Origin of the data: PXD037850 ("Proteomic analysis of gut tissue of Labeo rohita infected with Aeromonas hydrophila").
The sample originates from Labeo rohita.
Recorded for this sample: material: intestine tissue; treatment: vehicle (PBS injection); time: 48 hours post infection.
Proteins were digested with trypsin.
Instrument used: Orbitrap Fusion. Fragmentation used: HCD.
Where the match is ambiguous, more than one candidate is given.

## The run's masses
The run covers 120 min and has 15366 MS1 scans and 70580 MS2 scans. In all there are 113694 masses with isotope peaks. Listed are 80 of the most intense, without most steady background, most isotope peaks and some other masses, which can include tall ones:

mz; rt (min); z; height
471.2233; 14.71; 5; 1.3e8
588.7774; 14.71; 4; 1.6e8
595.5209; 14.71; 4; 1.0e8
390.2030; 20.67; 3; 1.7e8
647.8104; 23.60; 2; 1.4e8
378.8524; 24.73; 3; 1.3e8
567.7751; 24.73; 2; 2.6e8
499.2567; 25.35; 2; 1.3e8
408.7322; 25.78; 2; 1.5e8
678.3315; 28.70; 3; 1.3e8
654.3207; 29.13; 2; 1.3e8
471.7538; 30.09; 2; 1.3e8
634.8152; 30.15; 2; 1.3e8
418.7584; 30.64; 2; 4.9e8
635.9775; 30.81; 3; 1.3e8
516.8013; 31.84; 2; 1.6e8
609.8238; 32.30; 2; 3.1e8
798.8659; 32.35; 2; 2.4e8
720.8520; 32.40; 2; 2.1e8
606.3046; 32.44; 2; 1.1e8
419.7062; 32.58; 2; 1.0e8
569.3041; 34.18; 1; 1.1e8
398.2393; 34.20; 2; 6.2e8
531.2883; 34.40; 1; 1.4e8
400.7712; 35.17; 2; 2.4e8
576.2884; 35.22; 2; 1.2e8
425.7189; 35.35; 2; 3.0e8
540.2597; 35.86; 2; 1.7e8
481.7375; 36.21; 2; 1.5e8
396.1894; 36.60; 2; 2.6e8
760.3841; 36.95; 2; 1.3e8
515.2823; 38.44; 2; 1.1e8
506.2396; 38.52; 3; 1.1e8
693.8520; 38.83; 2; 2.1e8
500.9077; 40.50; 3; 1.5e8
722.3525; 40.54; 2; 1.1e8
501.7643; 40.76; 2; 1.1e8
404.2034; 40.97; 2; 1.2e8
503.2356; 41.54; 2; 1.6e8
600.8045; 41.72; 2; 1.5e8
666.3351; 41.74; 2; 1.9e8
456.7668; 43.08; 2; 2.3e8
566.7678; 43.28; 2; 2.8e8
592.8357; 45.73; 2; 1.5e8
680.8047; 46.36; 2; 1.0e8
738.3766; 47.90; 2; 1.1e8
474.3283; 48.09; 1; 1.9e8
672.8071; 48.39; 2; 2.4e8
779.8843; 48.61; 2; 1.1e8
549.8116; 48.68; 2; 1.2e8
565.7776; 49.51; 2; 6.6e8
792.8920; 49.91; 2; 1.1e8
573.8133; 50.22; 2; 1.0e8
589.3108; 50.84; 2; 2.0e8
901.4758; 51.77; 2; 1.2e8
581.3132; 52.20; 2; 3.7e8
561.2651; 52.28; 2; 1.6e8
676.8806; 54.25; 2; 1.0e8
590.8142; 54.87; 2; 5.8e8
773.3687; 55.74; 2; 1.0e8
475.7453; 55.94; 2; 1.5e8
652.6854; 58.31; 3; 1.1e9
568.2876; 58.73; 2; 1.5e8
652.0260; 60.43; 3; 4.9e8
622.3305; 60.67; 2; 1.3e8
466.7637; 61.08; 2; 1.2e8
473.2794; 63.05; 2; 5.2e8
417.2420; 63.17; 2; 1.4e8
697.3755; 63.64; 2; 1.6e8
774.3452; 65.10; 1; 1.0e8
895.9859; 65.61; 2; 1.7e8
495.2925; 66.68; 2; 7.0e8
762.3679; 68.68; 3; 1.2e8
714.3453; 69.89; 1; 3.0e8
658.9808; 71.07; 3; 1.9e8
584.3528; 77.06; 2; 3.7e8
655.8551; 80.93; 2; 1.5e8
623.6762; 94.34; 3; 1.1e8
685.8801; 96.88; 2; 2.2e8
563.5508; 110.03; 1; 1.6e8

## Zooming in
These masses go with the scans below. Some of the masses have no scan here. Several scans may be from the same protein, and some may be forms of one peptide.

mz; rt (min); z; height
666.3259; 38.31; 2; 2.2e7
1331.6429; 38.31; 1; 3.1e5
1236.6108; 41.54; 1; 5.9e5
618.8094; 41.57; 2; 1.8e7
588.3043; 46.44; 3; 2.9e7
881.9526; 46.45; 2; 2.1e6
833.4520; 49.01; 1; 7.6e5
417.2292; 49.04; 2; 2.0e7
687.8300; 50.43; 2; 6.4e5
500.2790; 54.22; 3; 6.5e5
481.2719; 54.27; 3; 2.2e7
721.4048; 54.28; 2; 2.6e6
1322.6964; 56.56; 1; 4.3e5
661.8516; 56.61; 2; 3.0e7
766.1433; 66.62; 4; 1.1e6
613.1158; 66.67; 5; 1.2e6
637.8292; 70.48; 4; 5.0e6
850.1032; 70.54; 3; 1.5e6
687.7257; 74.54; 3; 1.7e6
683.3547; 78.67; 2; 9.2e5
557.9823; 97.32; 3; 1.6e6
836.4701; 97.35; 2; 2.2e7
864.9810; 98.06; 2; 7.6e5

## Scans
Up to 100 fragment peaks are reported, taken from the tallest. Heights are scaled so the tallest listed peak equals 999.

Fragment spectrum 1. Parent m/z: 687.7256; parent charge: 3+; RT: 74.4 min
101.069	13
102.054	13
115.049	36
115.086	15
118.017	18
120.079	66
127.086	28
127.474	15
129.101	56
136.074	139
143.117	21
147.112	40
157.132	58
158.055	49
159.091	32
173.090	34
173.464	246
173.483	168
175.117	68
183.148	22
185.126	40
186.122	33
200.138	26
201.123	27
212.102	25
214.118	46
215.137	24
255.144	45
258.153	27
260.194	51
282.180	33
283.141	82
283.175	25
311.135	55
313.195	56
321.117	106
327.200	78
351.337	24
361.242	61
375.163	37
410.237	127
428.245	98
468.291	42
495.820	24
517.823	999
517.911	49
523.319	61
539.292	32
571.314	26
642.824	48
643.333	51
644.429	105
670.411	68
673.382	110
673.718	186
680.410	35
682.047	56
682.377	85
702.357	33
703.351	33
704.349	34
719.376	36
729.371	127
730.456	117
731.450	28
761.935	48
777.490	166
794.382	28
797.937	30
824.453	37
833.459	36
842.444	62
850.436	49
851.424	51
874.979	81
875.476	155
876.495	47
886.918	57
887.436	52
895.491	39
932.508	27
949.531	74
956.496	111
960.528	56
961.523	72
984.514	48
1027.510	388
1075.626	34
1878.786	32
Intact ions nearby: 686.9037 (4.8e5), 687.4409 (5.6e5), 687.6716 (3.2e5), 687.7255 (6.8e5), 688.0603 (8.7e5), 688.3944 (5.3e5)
Peaks accounted for:
ion	m/z
y1	175.117
y3 2+	186.122
y4	468.291
y7	777.490
y9 2+	517.823
y12 2+	680.410
y13 2+	761.935
y15 2+	874.979
b2	313.195
b4	539.292
b5	702.357
b8	1027.510
b10 2+	642.824
b15 2+	895.491
y2-NH3	255.144
a1	129.101
prec-NH3 3+	682.047
imm. E	102.054
imm. Y	136.074
prec-NH3 3+ isotope	682.377
y15 2+ isotope	875.476
Peptide matches:
  [Carbamyl]-LRPEYPIDTRPVIPVPR: favoured

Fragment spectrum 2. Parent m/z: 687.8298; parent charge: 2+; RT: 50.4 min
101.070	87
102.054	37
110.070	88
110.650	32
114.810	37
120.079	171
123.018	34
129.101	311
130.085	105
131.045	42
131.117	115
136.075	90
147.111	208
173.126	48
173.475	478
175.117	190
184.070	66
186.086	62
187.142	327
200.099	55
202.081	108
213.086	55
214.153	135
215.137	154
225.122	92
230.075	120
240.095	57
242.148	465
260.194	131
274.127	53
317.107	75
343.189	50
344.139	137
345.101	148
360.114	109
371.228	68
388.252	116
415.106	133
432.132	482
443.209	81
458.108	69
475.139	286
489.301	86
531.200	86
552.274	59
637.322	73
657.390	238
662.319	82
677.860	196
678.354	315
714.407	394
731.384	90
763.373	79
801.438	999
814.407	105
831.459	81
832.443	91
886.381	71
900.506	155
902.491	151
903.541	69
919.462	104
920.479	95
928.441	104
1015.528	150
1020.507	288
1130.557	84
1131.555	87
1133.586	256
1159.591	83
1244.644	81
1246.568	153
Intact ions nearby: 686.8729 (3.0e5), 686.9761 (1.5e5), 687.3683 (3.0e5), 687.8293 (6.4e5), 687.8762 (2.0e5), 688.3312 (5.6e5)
Peaks accounted for:
ion	m/z
y1	147.111
y2	260.194
y3	388.252
y4	489.301
y6	657.390
y7	714.407
y8	801.438
y9	900.506
y10	1015.528
y11	1130.557
b1	131.045
b3	360.114
b4	475.139
y1-H2O	129.101
y1-NH3	130.085
y3-NH3	371.228
b4-NH3	458.108
internal NDD	345.101
imm. Q	101.070
y11 isotope	1131.555
Peptide matches:
  [Carbamyl]-SNDDVSGPATQLK: favoured

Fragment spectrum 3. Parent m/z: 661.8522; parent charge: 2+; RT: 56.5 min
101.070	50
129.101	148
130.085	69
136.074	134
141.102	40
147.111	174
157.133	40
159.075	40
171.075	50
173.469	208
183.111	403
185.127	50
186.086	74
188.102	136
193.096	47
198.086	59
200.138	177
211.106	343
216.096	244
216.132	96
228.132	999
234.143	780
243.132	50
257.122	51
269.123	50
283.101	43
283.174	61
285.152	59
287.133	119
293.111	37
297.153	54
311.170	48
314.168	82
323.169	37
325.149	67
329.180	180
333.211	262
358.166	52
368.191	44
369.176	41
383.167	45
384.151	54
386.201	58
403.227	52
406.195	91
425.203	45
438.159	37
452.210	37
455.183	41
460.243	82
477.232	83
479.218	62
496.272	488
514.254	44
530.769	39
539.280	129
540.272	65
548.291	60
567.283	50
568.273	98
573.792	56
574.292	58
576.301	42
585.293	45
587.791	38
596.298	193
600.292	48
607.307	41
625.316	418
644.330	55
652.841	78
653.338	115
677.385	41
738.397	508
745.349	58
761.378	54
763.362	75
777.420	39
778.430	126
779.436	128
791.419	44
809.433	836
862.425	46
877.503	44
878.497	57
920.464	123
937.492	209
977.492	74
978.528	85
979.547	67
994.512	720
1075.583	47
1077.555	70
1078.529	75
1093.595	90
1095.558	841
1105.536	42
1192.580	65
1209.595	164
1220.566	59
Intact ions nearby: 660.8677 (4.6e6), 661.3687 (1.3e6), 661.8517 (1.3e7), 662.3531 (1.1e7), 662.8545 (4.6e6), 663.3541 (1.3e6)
Peaks accounted for:
ion	m/z
y1	147.111
y2	234.143
y3	333.211
y4	496.272
y5	625.316
y6	738.397
y7	809.433
y8	937.492
y9	994.512
y10	1095.558
y11	1209.595
b2	228.132
b3	329.180
b4	386.201
b5	514.254
b6	585.293
y1-H2O	129.101
y1-NH3	130.085
y2-H2O	216.132
y5-H2O	607.307
y7-H2O	791.419
y8-NH3	920.464
y8-H2O 2+	460.243
y9-NH3	977.492
y10-H2O	1077.555
y10-NH3	1078.529
y10-H2O 2+	539.280
y11-NH3	1192.580
y11-H2O 2+	596.298
b2-NH3	211.106
b3-H2O	311.170
b4-H2O	368.191
b4-NH3	369.176
b6-H2O	567.283
b6-NH3	568.273
a2	200.138
prec-H2O 2+	652.841
prec-NH3 2+	653.338
internal AL-CO	157.133
internal TG	159.075
internal AL	185.127
internal GQ	186.086
internal NT-CO	188.102
internal NT-H2O	198.086
internal NT	216.096
internal LE	243.132
internal GQA	257.122
internal TGQ-H2O	269.123
internal TGQ	287.133
internal EY	293.111
internal ALE	314.168
internal TGQA	358.166
internal LEY	406.195
internal ALEY	477.232
imm. Q	101.070
imm. Y	136.074
Peptide matches:
  LNTGQALEYVSK: secure

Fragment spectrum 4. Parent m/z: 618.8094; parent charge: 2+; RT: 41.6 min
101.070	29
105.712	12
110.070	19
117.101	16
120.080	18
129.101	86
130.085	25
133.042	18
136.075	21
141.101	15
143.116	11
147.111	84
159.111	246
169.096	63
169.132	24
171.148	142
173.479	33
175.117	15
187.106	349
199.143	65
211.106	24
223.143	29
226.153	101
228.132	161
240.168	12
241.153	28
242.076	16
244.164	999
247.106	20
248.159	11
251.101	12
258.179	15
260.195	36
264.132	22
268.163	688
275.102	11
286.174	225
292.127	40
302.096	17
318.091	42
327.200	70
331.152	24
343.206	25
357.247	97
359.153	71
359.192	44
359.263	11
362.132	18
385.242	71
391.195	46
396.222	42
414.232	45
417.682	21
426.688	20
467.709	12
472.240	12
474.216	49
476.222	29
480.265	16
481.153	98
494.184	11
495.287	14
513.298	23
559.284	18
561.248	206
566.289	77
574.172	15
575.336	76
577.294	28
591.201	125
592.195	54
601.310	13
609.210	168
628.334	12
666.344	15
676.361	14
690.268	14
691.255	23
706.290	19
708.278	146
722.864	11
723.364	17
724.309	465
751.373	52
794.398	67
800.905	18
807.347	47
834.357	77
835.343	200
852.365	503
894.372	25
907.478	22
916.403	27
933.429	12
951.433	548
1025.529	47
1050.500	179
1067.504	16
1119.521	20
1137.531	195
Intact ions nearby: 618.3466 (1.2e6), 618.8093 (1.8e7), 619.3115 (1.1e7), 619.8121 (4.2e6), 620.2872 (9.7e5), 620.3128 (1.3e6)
Peaks accounted for:
ion	m/z
y1	147.111
y2	244.164
y3	359.192
y4	474.216
y5	561.248
y6	724.309
y7	852.365
y7 2+	426.688
y8	951.433
y8 2+	476.222
y9	1050.500
y10	1137.531
b2	187.106
b3	286.174
b4	385.242
b5	513.298
b6	676.361
y1-H2O	129.101
y1-NH3	130.085
y2-H2O	226.153
y7-H2O	834.357
y7-NH3	835.343
y7-H2O 2+	417.682
y8-H2O	933.429
y8-NH3 2+	467.709
y10-H2O	1119.521
b2-H2O	169.096
b3-H2O	268.163
b5-H2O	495.287
a2	159.111
a3	258.179
a4	357.247
internal VV-CO	171.148
internal VV	199.143
internal VQ	228.132
internal YS	251.101
internal QY-CO	264.132
internal QY	292.127
internal SDD	318.091
internal VVQ	327.200
internal VQY	391.195
internal SVVQ	414.232
internal YSDD	481.153
internal QYSD	494.184
imm. Q	101.070
imm. Y	136.075
Peptide matches:
  VSVVQYSDDPK: secure

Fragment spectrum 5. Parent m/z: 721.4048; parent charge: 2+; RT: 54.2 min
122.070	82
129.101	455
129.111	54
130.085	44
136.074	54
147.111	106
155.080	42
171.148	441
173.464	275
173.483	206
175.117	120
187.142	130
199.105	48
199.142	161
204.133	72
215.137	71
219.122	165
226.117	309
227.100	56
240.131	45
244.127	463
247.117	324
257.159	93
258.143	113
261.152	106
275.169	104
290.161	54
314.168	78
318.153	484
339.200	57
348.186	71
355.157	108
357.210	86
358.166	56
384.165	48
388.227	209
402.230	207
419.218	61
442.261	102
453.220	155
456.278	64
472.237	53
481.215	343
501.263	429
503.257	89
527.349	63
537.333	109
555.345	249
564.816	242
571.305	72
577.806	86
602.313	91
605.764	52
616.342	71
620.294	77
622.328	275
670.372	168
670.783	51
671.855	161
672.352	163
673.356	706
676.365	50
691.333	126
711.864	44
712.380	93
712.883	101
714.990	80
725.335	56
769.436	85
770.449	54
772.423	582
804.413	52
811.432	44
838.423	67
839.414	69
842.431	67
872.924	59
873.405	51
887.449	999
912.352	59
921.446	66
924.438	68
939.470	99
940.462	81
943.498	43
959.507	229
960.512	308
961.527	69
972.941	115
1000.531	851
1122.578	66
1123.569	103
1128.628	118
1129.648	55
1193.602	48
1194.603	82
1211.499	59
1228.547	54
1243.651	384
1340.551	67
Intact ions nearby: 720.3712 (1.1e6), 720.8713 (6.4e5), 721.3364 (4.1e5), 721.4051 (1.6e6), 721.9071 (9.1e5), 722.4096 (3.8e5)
Peaks accounted for:
ion	m/z
y1	175.117
y3	388.227
y4	503.257
y6	673.356
y7	772.423
y8	887.449
y9	1000.531
y10	1128.628
y10 2+	564.816
y11	1243.651
y11 2+	622.328
b2	199.142
b3	314.168
b4	442.261
b5	555.345
b6	670.372
b7	769.436
y2-NH3	257.159
b5-H2O	537.333
a2	171.148
a5	527.349
prec-NH3 2+	712.883
internal DK	244.127
internal DKL	357.210
internal VDKL	456.278
internal DKLD	472.237
imm. R	129.111
Peptide matches:
  VVDKLDVGLDNVR: secure

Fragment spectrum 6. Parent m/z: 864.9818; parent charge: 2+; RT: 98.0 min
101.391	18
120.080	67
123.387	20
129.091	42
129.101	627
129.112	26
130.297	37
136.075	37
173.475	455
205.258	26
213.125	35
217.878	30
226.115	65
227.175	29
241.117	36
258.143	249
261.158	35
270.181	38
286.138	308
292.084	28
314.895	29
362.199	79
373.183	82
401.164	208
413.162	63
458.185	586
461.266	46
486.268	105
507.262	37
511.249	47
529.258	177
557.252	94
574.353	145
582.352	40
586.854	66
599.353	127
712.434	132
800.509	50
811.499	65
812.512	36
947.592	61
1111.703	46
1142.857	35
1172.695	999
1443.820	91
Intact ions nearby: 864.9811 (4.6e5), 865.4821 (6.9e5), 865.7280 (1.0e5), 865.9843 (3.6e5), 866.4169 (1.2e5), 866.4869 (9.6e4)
Peaks accounted for:
ion	m/z
y3	261.158
y4	362.199
y5	461.266
y6	574.353
y8	800.509
y9	947.592
y11	1172.695
y11 2+	586.854
y14	1443.820
b2	286.138
b3	401.164
b4	458.185
b5	557.252
a1	129.101
a2	258.143
a5	529.258
internal PQ	226.115
internal LI	227.175
internal PQF	373.183
internal PQFL	486.268
internal PQFLI	599.353
internal PQFLIL	712.434
imm. F	120.080
Peptide matches:
  [Carbamidomethyl]-VEDGVPQFLILVTGGK: favoured

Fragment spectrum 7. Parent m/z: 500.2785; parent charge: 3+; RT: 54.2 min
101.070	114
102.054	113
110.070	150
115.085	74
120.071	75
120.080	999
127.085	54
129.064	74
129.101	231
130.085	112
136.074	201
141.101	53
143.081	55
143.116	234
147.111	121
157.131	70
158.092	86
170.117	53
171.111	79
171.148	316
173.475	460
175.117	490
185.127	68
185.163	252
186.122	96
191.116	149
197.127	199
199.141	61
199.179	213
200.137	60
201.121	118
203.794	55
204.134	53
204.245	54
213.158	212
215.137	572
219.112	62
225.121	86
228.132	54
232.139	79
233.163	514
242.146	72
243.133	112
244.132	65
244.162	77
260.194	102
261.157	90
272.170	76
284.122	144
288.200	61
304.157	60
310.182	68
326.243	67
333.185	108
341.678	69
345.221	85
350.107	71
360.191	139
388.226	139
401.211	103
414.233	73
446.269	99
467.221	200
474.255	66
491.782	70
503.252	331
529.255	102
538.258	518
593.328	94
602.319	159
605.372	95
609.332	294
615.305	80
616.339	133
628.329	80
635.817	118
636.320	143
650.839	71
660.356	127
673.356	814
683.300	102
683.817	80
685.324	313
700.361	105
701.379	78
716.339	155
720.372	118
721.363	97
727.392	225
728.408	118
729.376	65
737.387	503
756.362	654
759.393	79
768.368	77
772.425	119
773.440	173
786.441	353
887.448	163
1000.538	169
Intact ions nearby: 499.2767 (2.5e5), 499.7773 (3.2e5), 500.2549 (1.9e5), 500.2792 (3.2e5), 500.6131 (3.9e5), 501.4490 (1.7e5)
Compared with scan 5, the neutral mass is about 57.02 Da heavier. The peaks in common include scan 5's b2, y1, y3, y4, y6, y7, y8 and y9. Shifted by that mass, divided by the ion's charge: scan 5's b6 to 727.392, y10 2+ to 593.328, y11 2+ to 650.839.
Peaks accounted for:
ion	m/z
y1	175.117
y3	388.226
y4	503.252
y5	616.339
y6	673.356
y7	772.425
y8	887.448
y9	1000.538
y10 2+	593.328
y11 2+	650.839
b2	199.141
b6	727.392
y1-NH3	158.092
a2	171.148
Peptide matches:
  VVDK[Carbamidomethyl]LDVGLDNVR: uncertain
  VVD[Carbamidomethyl]KLDVGLDNVR: outside chance
  [Carbamidomethyl]-VVDKLDVGLDNVR: outside chance

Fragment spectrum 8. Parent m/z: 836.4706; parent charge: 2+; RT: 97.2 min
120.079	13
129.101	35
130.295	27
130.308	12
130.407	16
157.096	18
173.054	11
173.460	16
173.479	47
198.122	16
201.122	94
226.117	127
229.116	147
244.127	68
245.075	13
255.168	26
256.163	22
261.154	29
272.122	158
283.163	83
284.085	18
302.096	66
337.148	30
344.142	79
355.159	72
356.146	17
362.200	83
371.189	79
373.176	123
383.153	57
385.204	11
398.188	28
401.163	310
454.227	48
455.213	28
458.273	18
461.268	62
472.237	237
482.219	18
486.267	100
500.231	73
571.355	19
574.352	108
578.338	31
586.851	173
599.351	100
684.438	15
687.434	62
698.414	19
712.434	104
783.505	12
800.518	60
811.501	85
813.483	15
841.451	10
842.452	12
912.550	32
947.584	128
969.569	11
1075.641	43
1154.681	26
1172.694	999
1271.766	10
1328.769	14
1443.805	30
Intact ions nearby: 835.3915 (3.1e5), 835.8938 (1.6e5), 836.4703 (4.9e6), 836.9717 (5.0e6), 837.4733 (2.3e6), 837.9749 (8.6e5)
Peaks accounted for:
ion	m/z
y3	261.154
y4	362.200
y5	461.268
y6	574.352
y7	687.434
y8	800.518
y9	947.584
y10	1075.641
y11	1172.694
y11 2+	586.851
y12	1271.766
y14	1443.805
b2	229.116
b3	344.142
b4	401.163
b5	500.231
y1-H2O	129.101
y3-NH3	244.127
y11-H2O	1154.681
y11-NH3 2+	578.338
b4-H2O	383.153
b5-H2O	482.219
a2	201.122
a5	472.237
internal GV	157.096
internal DG	173.054
internal PQ-CO	198.122
internal PQ	226.117
internal ED	245.075
internal DGV	272.122
internal EDG-H2O	284.085
internal EDG	302.096
internal PQFL	486.267
internal PQFLI	599.351
internal PQFLIL	712.434
imm. F	120.079
Peptide matches:
  VEDGVPQFLILVTGGK: secure

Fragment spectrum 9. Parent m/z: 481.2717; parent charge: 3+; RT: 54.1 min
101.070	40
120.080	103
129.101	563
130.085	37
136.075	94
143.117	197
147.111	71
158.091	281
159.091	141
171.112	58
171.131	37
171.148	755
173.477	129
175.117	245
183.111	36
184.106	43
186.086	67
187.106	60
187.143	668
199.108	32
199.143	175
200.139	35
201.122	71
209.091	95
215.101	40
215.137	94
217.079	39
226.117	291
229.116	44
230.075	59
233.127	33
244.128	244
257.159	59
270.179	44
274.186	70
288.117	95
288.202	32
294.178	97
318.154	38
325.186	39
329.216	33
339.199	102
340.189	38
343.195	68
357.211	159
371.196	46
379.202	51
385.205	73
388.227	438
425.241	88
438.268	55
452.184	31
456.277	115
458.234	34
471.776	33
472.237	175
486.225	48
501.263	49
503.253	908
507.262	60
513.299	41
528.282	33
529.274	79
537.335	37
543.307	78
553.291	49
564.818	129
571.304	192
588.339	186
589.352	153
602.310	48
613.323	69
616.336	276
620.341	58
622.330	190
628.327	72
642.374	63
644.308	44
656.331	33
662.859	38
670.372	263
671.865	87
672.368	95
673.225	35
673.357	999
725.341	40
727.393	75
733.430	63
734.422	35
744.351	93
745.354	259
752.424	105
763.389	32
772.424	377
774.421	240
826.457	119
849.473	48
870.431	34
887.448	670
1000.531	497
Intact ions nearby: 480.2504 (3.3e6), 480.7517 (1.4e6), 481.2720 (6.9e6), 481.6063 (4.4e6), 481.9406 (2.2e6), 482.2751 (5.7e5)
The same neutral mass as scan 5, in a different charge state and at about the same time. Shared peaks include scan 5's y3, y4, y6, y7, y8, y9, y10 2+ and y11 2+.
Peaks accounted for:
ion	m/z
y1	175.117
y2	274.186
y3	388.227
y4	503.253
y5	616.336
y6	673.357
y7	772.424
y8	887.448
y9	1000.531
y10 2+	564.818
y11 2+	622.330
y12 2+	671.865
b2	199.143
b6	670.372
b8	826.457
y1-NH3	158.091
y2-NH3	257.159
y4-NH3	486.225
y6-NH3	656.331
y8-NH3	870.431
y11-H2O 2+	613.323
y12-H2O 2+	662.859
b5-H2O	537.335
a2	171.148
a6	642.374
internal GL-CO	143.117
internal GL	171.112
internal VD-CO	187.106
internal LD-CO	201.122
internal VD	215.101
internal LD	229.116
internal DN	230.075
internal DK	244.128
internal VGL	270.179
internal VDK	343.195
internal DKL	357.211
internal LDVG	385.205
internal VDKL	456.277
internal DKLD	472.237
y12 2+ isotope	672.368
Peptide matches:
  VVDKLDVGLDNVR: secure

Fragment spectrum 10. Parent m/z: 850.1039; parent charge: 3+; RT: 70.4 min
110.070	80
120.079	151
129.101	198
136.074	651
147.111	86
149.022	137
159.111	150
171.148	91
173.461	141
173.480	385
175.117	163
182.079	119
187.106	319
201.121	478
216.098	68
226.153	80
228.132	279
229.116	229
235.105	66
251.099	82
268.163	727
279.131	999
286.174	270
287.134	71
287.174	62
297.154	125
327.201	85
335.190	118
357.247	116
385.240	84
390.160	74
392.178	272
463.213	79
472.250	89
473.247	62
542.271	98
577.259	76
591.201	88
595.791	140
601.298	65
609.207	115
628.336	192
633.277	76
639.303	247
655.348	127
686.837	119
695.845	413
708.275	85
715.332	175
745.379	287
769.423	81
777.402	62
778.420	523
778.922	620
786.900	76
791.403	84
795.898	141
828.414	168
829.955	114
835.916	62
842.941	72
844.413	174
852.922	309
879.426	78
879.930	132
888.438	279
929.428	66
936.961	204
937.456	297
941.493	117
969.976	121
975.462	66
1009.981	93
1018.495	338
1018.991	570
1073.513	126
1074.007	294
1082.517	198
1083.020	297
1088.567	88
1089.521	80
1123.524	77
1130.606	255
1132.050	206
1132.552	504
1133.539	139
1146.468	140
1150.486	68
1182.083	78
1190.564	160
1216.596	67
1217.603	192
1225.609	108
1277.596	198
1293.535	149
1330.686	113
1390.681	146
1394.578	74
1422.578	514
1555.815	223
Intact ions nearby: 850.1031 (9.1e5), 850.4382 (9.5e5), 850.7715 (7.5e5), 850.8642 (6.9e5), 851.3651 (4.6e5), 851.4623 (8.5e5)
Against scan 4, the neutral mass is about 1311.69 Da heavier. Recurring here: that scan's b2, b3, b4 and y1. Shifted by that mass, divided by the ion's charge: that scan's y2 to 1555.815 (y13 here), y7 2+ to 1082.517 (y18 2+ here), y8 2+ to 1132.050 (y19 2+ here).
Peaks accounted for:
ion	m/z
y1	147.111
y3	335.190
y4	472.250
y6	715.332
y7	828.414
y8	941.493
y9	1088.567
y10	1217.603
y11	1330.686
y13	1555.815
y13 2+	778.420
y16 2+	936.961
y17 2+	1018.495
y18 2+	1082.517
y19 2+	1132.050
b2	187.106
b3	286.174
b4	385.240
y1-H2O	129.101
y13-H2O 2+	769.423
y17-NH3 2+	1009.981
y18-H2O 2+	1073.513
y18-NH3 2+	1074.007
y21-NH3 2+	1216.596
b3-H2O	268.163
b7-H2O	745.379
a2	159.111
a4	357.247
prec-NH3 3+	844.413
internal VVQ	327.201
imm. H	110.070
imm. F	120.079
imm. Y	136.074
y13 2+ isotope	778.922
y16 2+ isotope	937.456
y17 2+ isotope	1018.991
y18 2+ isotope	1083.020
y19 2+ isotope	1132.552
Peptide matches:
  VSVVQYSDDPKLEFLLNEHSTK: secure

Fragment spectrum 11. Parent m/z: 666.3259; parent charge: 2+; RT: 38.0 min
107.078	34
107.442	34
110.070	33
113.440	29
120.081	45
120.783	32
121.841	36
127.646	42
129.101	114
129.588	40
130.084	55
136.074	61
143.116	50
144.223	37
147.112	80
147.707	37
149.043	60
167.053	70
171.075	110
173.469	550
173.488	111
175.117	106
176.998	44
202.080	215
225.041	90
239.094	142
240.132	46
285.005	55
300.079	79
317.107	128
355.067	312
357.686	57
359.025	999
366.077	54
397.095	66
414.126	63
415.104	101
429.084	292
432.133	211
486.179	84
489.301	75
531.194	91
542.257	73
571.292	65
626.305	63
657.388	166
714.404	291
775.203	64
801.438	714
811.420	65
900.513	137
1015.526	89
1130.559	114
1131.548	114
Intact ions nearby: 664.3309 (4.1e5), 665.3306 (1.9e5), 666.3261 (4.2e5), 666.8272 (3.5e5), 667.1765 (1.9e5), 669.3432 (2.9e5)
Peaks accounted for:
ion	m/z
y1	147.112
y4	489.301
y6	657.388
y7	714.404
y8	801.438
y9	900.513
y10	1015.526
y11	1130.559
b2	202.080
b3	317.107
b4	432.133
b5	531.194
y1-H2O	129.101
y1-NH3	130.084
b3-NH3	300.079
b4-H2O	414.126
b4-NH3	415.104
Peptide matches:
  SNDDVSGPATQLK: secure

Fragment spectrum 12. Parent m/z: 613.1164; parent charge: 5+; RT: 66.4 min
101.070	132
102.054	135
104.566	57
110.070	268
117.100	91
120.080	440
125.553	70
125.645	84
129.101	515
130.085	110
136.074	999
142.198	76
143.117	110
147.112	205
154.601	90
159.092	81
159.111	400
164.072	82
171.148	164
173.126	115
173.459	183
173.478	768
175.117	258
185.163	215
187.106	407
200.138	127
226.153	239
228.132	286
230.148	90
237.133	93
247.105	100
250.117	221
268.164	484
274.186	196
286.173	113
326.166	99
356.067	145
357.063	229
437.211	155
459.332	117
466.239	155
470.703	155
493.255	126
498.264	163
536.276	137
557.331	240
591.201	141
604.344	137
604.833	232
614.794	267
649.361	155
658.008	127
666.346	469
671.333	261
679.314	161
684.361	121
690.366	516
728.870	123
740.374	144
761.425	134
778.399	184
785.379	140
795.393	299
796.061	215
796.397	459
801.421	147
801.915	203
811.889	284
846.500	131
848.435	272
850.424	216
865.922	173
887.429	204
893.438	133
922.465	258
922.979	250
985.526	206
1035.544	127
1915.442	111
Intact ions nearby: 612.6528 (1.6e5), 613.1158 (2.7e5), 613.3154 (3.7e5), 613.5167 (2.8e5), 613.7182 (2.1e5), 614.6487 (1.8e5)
Against scan 10, this peptide measures about 513.26 Da heavier. Recurring here: scan 10's b2 and b3. Shifted by that mass: that scan's y3 to 848.435 (y7 here).
Peaks accounted for:
ion	m/z
y1	175.117
y2	274.186
y6	761.425
y7	848.435
y8 2+	493.255
y10 2+	614.794
y11 2+	671.333
y13 2+	801.421
y14 2+	865.922
y15 2+	922.465
y16 3+	658.008
y17 3+	690.366
y20 3+	796.061
y21 3+	850.424
b2	187.106
b3	286.173
b12 2+	666.346
b3-H2O	268.164
b14-H2O 2+	795.393
a2	159.111
internal VQ-CO	200.138
internal PK	226.153
internal VQ	228.132
internal TK	230.148
imm. Q	101.070
imm. E	102.054
imm. H	110.070
imm. F	120.080
imm. Y	136.074
y20 3+ isotope	796.397
Peptide matches:
  VSVVQYSDDPKLEFLLNEHSTKEEVR: secure

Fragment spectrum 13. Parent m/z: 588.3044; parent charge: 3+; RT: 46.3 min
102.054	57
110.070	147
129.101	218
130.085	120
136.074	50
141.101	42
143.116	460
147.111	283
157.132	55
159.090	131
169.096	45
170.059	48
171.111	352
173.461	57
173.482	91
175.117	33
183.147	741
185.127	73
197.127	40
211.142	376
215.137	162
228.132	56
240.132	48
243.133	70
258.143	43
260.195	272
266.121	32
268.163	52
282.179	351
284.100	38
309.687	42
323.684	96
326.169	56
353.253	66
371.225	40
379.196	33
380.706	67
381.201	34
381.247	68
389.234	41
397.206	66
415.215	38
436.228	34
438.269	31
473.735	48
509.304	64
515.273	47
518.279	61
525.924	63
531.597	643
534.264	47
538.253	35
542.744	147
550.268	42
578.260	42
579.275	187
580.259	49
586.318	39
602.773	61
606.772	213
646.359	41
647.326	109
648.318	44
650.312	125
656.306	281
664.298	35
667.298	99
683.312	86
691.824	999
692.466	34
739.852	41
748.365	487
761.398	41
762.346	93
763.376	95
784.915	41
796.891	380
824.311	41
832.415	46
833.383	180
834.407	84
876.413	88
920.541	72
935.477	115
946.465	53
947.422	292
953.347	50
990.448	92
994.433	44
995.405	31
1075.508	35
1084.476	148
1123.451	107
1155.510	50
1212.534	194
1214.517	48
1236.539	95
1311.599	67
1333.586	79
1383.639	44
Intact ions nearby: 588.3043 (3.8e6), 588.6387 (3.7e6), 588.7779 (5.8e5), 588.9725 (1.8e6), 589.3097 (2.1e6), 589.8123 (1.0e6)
Peaks accounted for:
ion	m/z
y1	147.111
y2	260.195
y3	389.234
y4	518.279
y5	647.326
y6	762.346
y7	833.383
y8	947.422
y9	1084.476
y9 2+	542.744
y10	1155.510
y10 2+	578.260
y11	1212.534
y11 2+	606.772
y12	1311.599
y12 2+	656.306
y13 2+	691.824
y14 2+	748.365
y15 2+	796.891
y15 3+	531.597
y16 2+	832.415
b2	171.111
b3	268.163
b4	381.247
y1-H2O	129.101
y1-NH3	130.085
y3-H2O	371.225
y13-NH3 2+	683.312
y14-NH3 2+	739.852
b12-NH3 2+	550.268
a2	143.116
a4	353.253
internal AP-CO	141.101
internal LA-CO	157.132
internal AP	169.096
internal PL-CO	183.147
internal LA	185.127
internal PL	211.142
internal EL-CO	215.137
internal AVG	228.132
internal EL	243.133
internal GAH	266.121
internal APL	282.179
internal PLAVG	438.269
internal PLAVGA	509.304
imm. E	102.054
imm. H	110.070
Peptide matches:
  VAPLAVGAHNADEEELK: secure

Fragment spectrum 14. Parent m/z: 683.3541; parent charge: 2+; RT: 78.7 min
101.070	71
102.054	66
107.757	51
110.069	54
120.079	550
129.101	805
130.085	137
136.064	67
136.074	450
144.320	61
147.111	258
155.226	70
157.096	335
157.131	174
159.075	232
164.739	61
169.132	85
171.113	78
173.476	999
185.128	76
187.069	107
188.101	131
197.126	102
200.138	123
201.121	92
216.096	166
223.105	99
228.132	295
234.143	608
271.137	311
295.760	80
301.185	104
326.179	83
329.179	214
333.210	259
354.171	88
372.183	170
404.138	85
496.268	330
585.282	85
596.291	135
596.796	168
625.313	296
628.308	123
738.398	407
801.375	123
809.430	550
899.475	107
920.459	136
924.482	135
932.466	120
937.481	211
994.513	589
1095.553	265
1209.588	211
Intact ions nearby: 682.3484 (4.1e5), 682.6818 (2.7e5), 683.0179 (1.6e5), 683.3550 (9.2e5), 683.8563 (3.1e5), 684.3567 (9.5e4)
Relative to scan 3, this peptide measures about 43.00 Da heavier. Shared peaks include scan 3's y4, y5, y6, y7, y8, y9, y10 and y11. Moved by the same mass: that scan's b2 to 271.137, b3 to 372.183, b6 to 628.308.
Peaks accounted for:
ion	m/z
y1	147.111
y2	234.143
y3	333.210
y4	496.268
y5	625.313
y6	738.398
y7	809.430
y8	937.481
y9	994.513
y10	1095.553
y11	1209.588
b1	157.096
b2	271.137
b3	372.183
b6	628.308
y1-NH3	130.085
y8-NH3	920.459
y11-H2O 2+	596.291
y11-NH3 2+	596.796
b3-H2O	354.171
a1	129.101
internal AL-CO	157.131
internal TG	159.075
internal AL	185.128
internal NT-CO	188.101
internal NT	216.096
imm. Q	101.070
imm. E	102.054
imm. Y	136.074
Peptide matches:
  [Carbamyl]-LNTGQALEYVSK: probable

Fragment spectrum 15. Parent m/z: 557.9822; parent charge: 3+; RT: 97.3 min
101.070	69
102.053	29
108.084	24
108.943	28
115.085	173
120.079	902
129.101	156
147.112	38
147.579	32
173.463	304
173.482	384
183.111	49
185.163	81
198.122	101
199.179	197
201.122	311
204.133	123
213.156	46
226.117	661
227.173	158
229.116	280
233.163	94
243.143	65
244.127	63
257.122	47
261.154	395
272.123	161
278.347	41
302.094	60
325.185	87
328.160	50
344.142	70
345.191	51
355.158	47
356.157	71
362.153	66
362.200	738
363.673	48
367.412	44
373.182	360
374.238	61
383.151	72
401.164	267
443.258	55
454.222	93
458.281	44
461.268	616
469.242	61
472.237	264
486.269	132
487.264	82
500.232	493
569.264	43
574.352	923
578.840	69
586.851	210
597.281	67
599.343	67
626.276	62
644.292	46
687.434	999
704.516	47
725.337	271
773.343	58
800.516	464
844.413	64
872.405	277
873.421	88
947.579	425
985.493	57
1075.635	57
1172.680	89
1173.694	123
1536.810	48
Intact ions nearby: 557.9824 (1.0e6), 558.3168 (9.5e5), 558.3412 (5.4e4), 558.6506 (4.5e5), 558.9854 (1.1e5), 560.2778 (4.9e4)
Same neutral mass as scan 8, in a different charge state and at about the same time. The peaks in common include scan 8's y4, y5, y6, y7, y8, y9, y10 and y11 2+.
Peaks accounted for:
ion	m/z
y1	147.112
y2	204.133
y3	261.154
y4	362.200
y5	461.268
y6	574.352
y7	687.434
y8	800.516
y9	947.579
y10	1075.635
y11 2+	586.851
b2	229.116
b3	344.142
b4	401.164
b5	500.232
b6	597.281
b7	725.337
b8	872.405
b9	985.493
y1-H2O	129.101
y3-H2O	243.143
y3-NH3	244.127
y5-H2O	443.258
b4-H2O	383.151
a2	201.122
a5	472.237
a8	844.413
internal LV-CO	185.163
internal PQ-CO	198.122
internal LI-CO	199.179
internal LV	213.156
internal PQ	226.117
internal LI	227.173
internal DGV	272.123
internal EDG	302.094
internal VPQ	325.185
internal PQF	373.182
internal FLI	374.238
internal PQFL	486.269
imm. Q	101.070
imm. E	102.053
imm. F	120.079
Peptide matches:
  VEDGVPQFLILVTGGK: secure

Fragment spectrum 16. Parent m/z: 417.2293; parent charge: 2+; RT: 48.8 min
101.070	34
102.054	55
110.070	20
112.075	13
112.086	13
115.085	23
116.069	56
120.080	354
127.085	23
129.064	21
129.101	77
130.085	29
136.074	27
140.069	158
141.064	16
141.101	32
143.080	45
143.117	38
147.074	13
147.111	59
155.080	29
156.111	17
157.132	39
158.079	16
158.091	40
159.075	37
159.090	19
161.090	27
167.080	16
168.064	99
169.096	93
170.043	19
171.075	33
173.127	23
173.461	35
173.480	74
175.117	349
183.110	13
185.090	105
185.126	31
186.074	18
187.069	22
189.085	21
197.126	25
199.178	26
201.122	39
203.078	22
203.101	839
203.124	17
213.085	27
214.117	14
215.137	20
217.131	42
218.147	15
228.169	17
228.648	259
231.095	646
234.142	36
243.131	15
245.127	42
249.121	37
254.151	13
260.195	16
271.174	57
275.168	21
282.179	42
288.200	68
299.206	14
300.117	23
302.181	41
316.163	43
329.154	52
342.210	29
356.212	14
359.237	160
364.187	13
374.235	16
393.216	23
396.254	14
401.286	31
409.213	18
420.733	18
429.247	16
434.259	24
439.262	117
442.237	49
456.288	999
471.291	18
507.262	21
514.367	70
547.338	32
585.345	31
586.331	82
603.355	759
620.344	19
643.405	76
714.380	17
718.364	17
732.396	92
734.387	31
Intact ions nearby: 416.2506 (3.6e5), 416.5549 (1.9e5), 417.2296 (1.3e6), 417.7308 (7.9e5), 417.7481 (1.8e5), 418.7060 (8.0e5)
Peaks accounted for:
ion	m/z
y1	175.117
y2	288.200
y3	359.237
y4	456.288
y4 2+	228.648
y5	603.355
y5 2+	302.181
y6	732.396
b2	231.095
y1-NH3	158.091
y2-NH3	271.174
y3-NH3	342.210
y4-NH3	439.262
y5-NH3	586.331
y6-H2O	714.380
b2-H2O	213.085
a2	203.101
internal PA-CO	141.101
internal AI-CO	157.132
internal PA	169.096
internal AI	185.126
internal FP-CO	217.131
internal FP	245.127
internal PAI	282.179
internal FPA	316.163
internal FPAI	429.247
imm. E	102.054
imm. R-NH3	112.086
imm. F	120.080
Peptide matches:
  TEFPAIR: secure

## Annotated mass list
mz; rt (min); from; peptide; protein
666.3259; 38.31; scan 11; SNDDVSGPATQLK; Collagen alpha-3(VI) chain-like protein (A0A498NB91)
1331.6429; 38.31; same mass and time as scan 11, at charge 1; SNDDVSGPATQLK; Collagen alpha-3(VI) chain-like protein (A0A498NB91)
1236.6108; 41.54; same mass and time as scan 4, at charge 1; VSVVQYSDDPK; Collagen alpha-3(VI) chain-like protein (A0A498NB91)
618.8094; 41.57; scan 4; VSVVQYSDDPK; Collagen alpha-3(VI) chain-like protein (A0A498NB91)
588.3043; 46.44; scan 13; VAPLAVGAHNADEEELK; Collagen alpha-3(VI) chain-like protein (A0A498NB91)
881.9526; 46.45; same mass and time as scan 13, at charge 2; VAPLAVGAHNADEEELK; Collagen alpha-3(VI) chain-like protein (A0A498NB91)
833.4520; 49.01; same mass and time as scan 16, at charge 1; TEFPAIR; Collagen alpha-3(VI) chain-like protein (A0A498NB91)
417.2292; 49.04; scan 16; TEFPAIR; Collagen alpha-3(VI) chain-like protein (A0A498NB91)
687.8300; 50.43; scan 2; [Carbamyl]-SNDDVSGPATQLK (uncertain); Collagen alpha-3(VI) chain-like protein (A0A498NB91), if the peptide is right
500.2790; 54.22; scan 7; VVDK[Carbamidomethyl]LDVGLDNVR (uncertain); Collagen alpha-3(VI) chain-like protein (A0A498NB91), if the peptide is right
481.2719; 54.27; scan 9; VVDKLDVGLDNVR; Collagen alpha-3(VI) chain-like protein (A0A498NB91)
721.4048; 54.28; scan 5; VVDKLDVGLDNVR; Collagen alpha-3(VI) chain-like protein (A0A498NB91)
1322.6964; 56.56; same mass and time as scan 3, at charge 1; LNTGQALEYVSK; Collagen alpha-3(VI) chain-like protein (A0A498NB91)
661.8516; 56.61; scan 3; LNTGQALEYVSK; Collagen alpha-3(VI) chain-like protein (A0A498NB91)
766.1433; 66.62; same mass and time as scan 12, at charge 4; VSVVQYSDDPKLEFLLNEHSTKEEVR; Collagen alpha-3(VI) chain-like protein (A0A498NB91)
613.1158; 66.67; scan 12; VSVVQYSDDPKLEFLLNEHSTKEEVR; Collagen alpha-3(VI) chain-like protein (A0A498NB91)
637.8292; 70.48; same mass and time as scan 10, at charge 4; VSVVQYSDDPKLEFLLNEHSTK; Collagen alpha-3(VI) chain-like protein (A0A498NB91)
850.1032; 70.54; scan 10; VSVVQYSDDPKLEFLLNEHSTK; Collagen alpha-3(VI) chain-like protein (A0A498NB91)
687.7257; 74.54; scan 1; [Carbamyl]-LRPEYPIDTRPVIPVPR (uncertain); Collagen alpha-3(VI) chain-like protein (A0A498NB91), if the peptide is right
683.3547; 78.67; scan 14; [Carbamyl]-LNTGQALEYVSK; Collagen alpha-3(VI) chain-like protein (A0A498NB91)
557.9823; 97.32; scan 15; VEDGVPQFLILVTGGK; Collagen alpha-3(VI) chain-like protein (A0A498NB91)
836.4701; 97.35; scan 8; VEDGVPQFLILVTGGK; Collagen alpha-3(VI) chain-like protein (A0A498NB91)
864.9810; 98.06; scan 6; [Carbamidomethyl]-VEDGVPQFLILVTGGK (uncertain); Collagen alpha-3(VI) chain-like protein (A0A498NB91), if the peptide is right

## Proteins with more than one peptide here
- Scans 3, 4, 5, 8, 9, 10, 11, 12, 13, 14, 15 and 16: 9 peptides of Collagen alpha-3(VI) chain-like protein (ROHU_018803, A0A498NB91). These scans cover residues 3156-3162, 3168-3206, 3220-3231, 3242-3270 and 3274-3290 of its 4941 residues. Scans 1, 2, 6 and 7 may belong here too.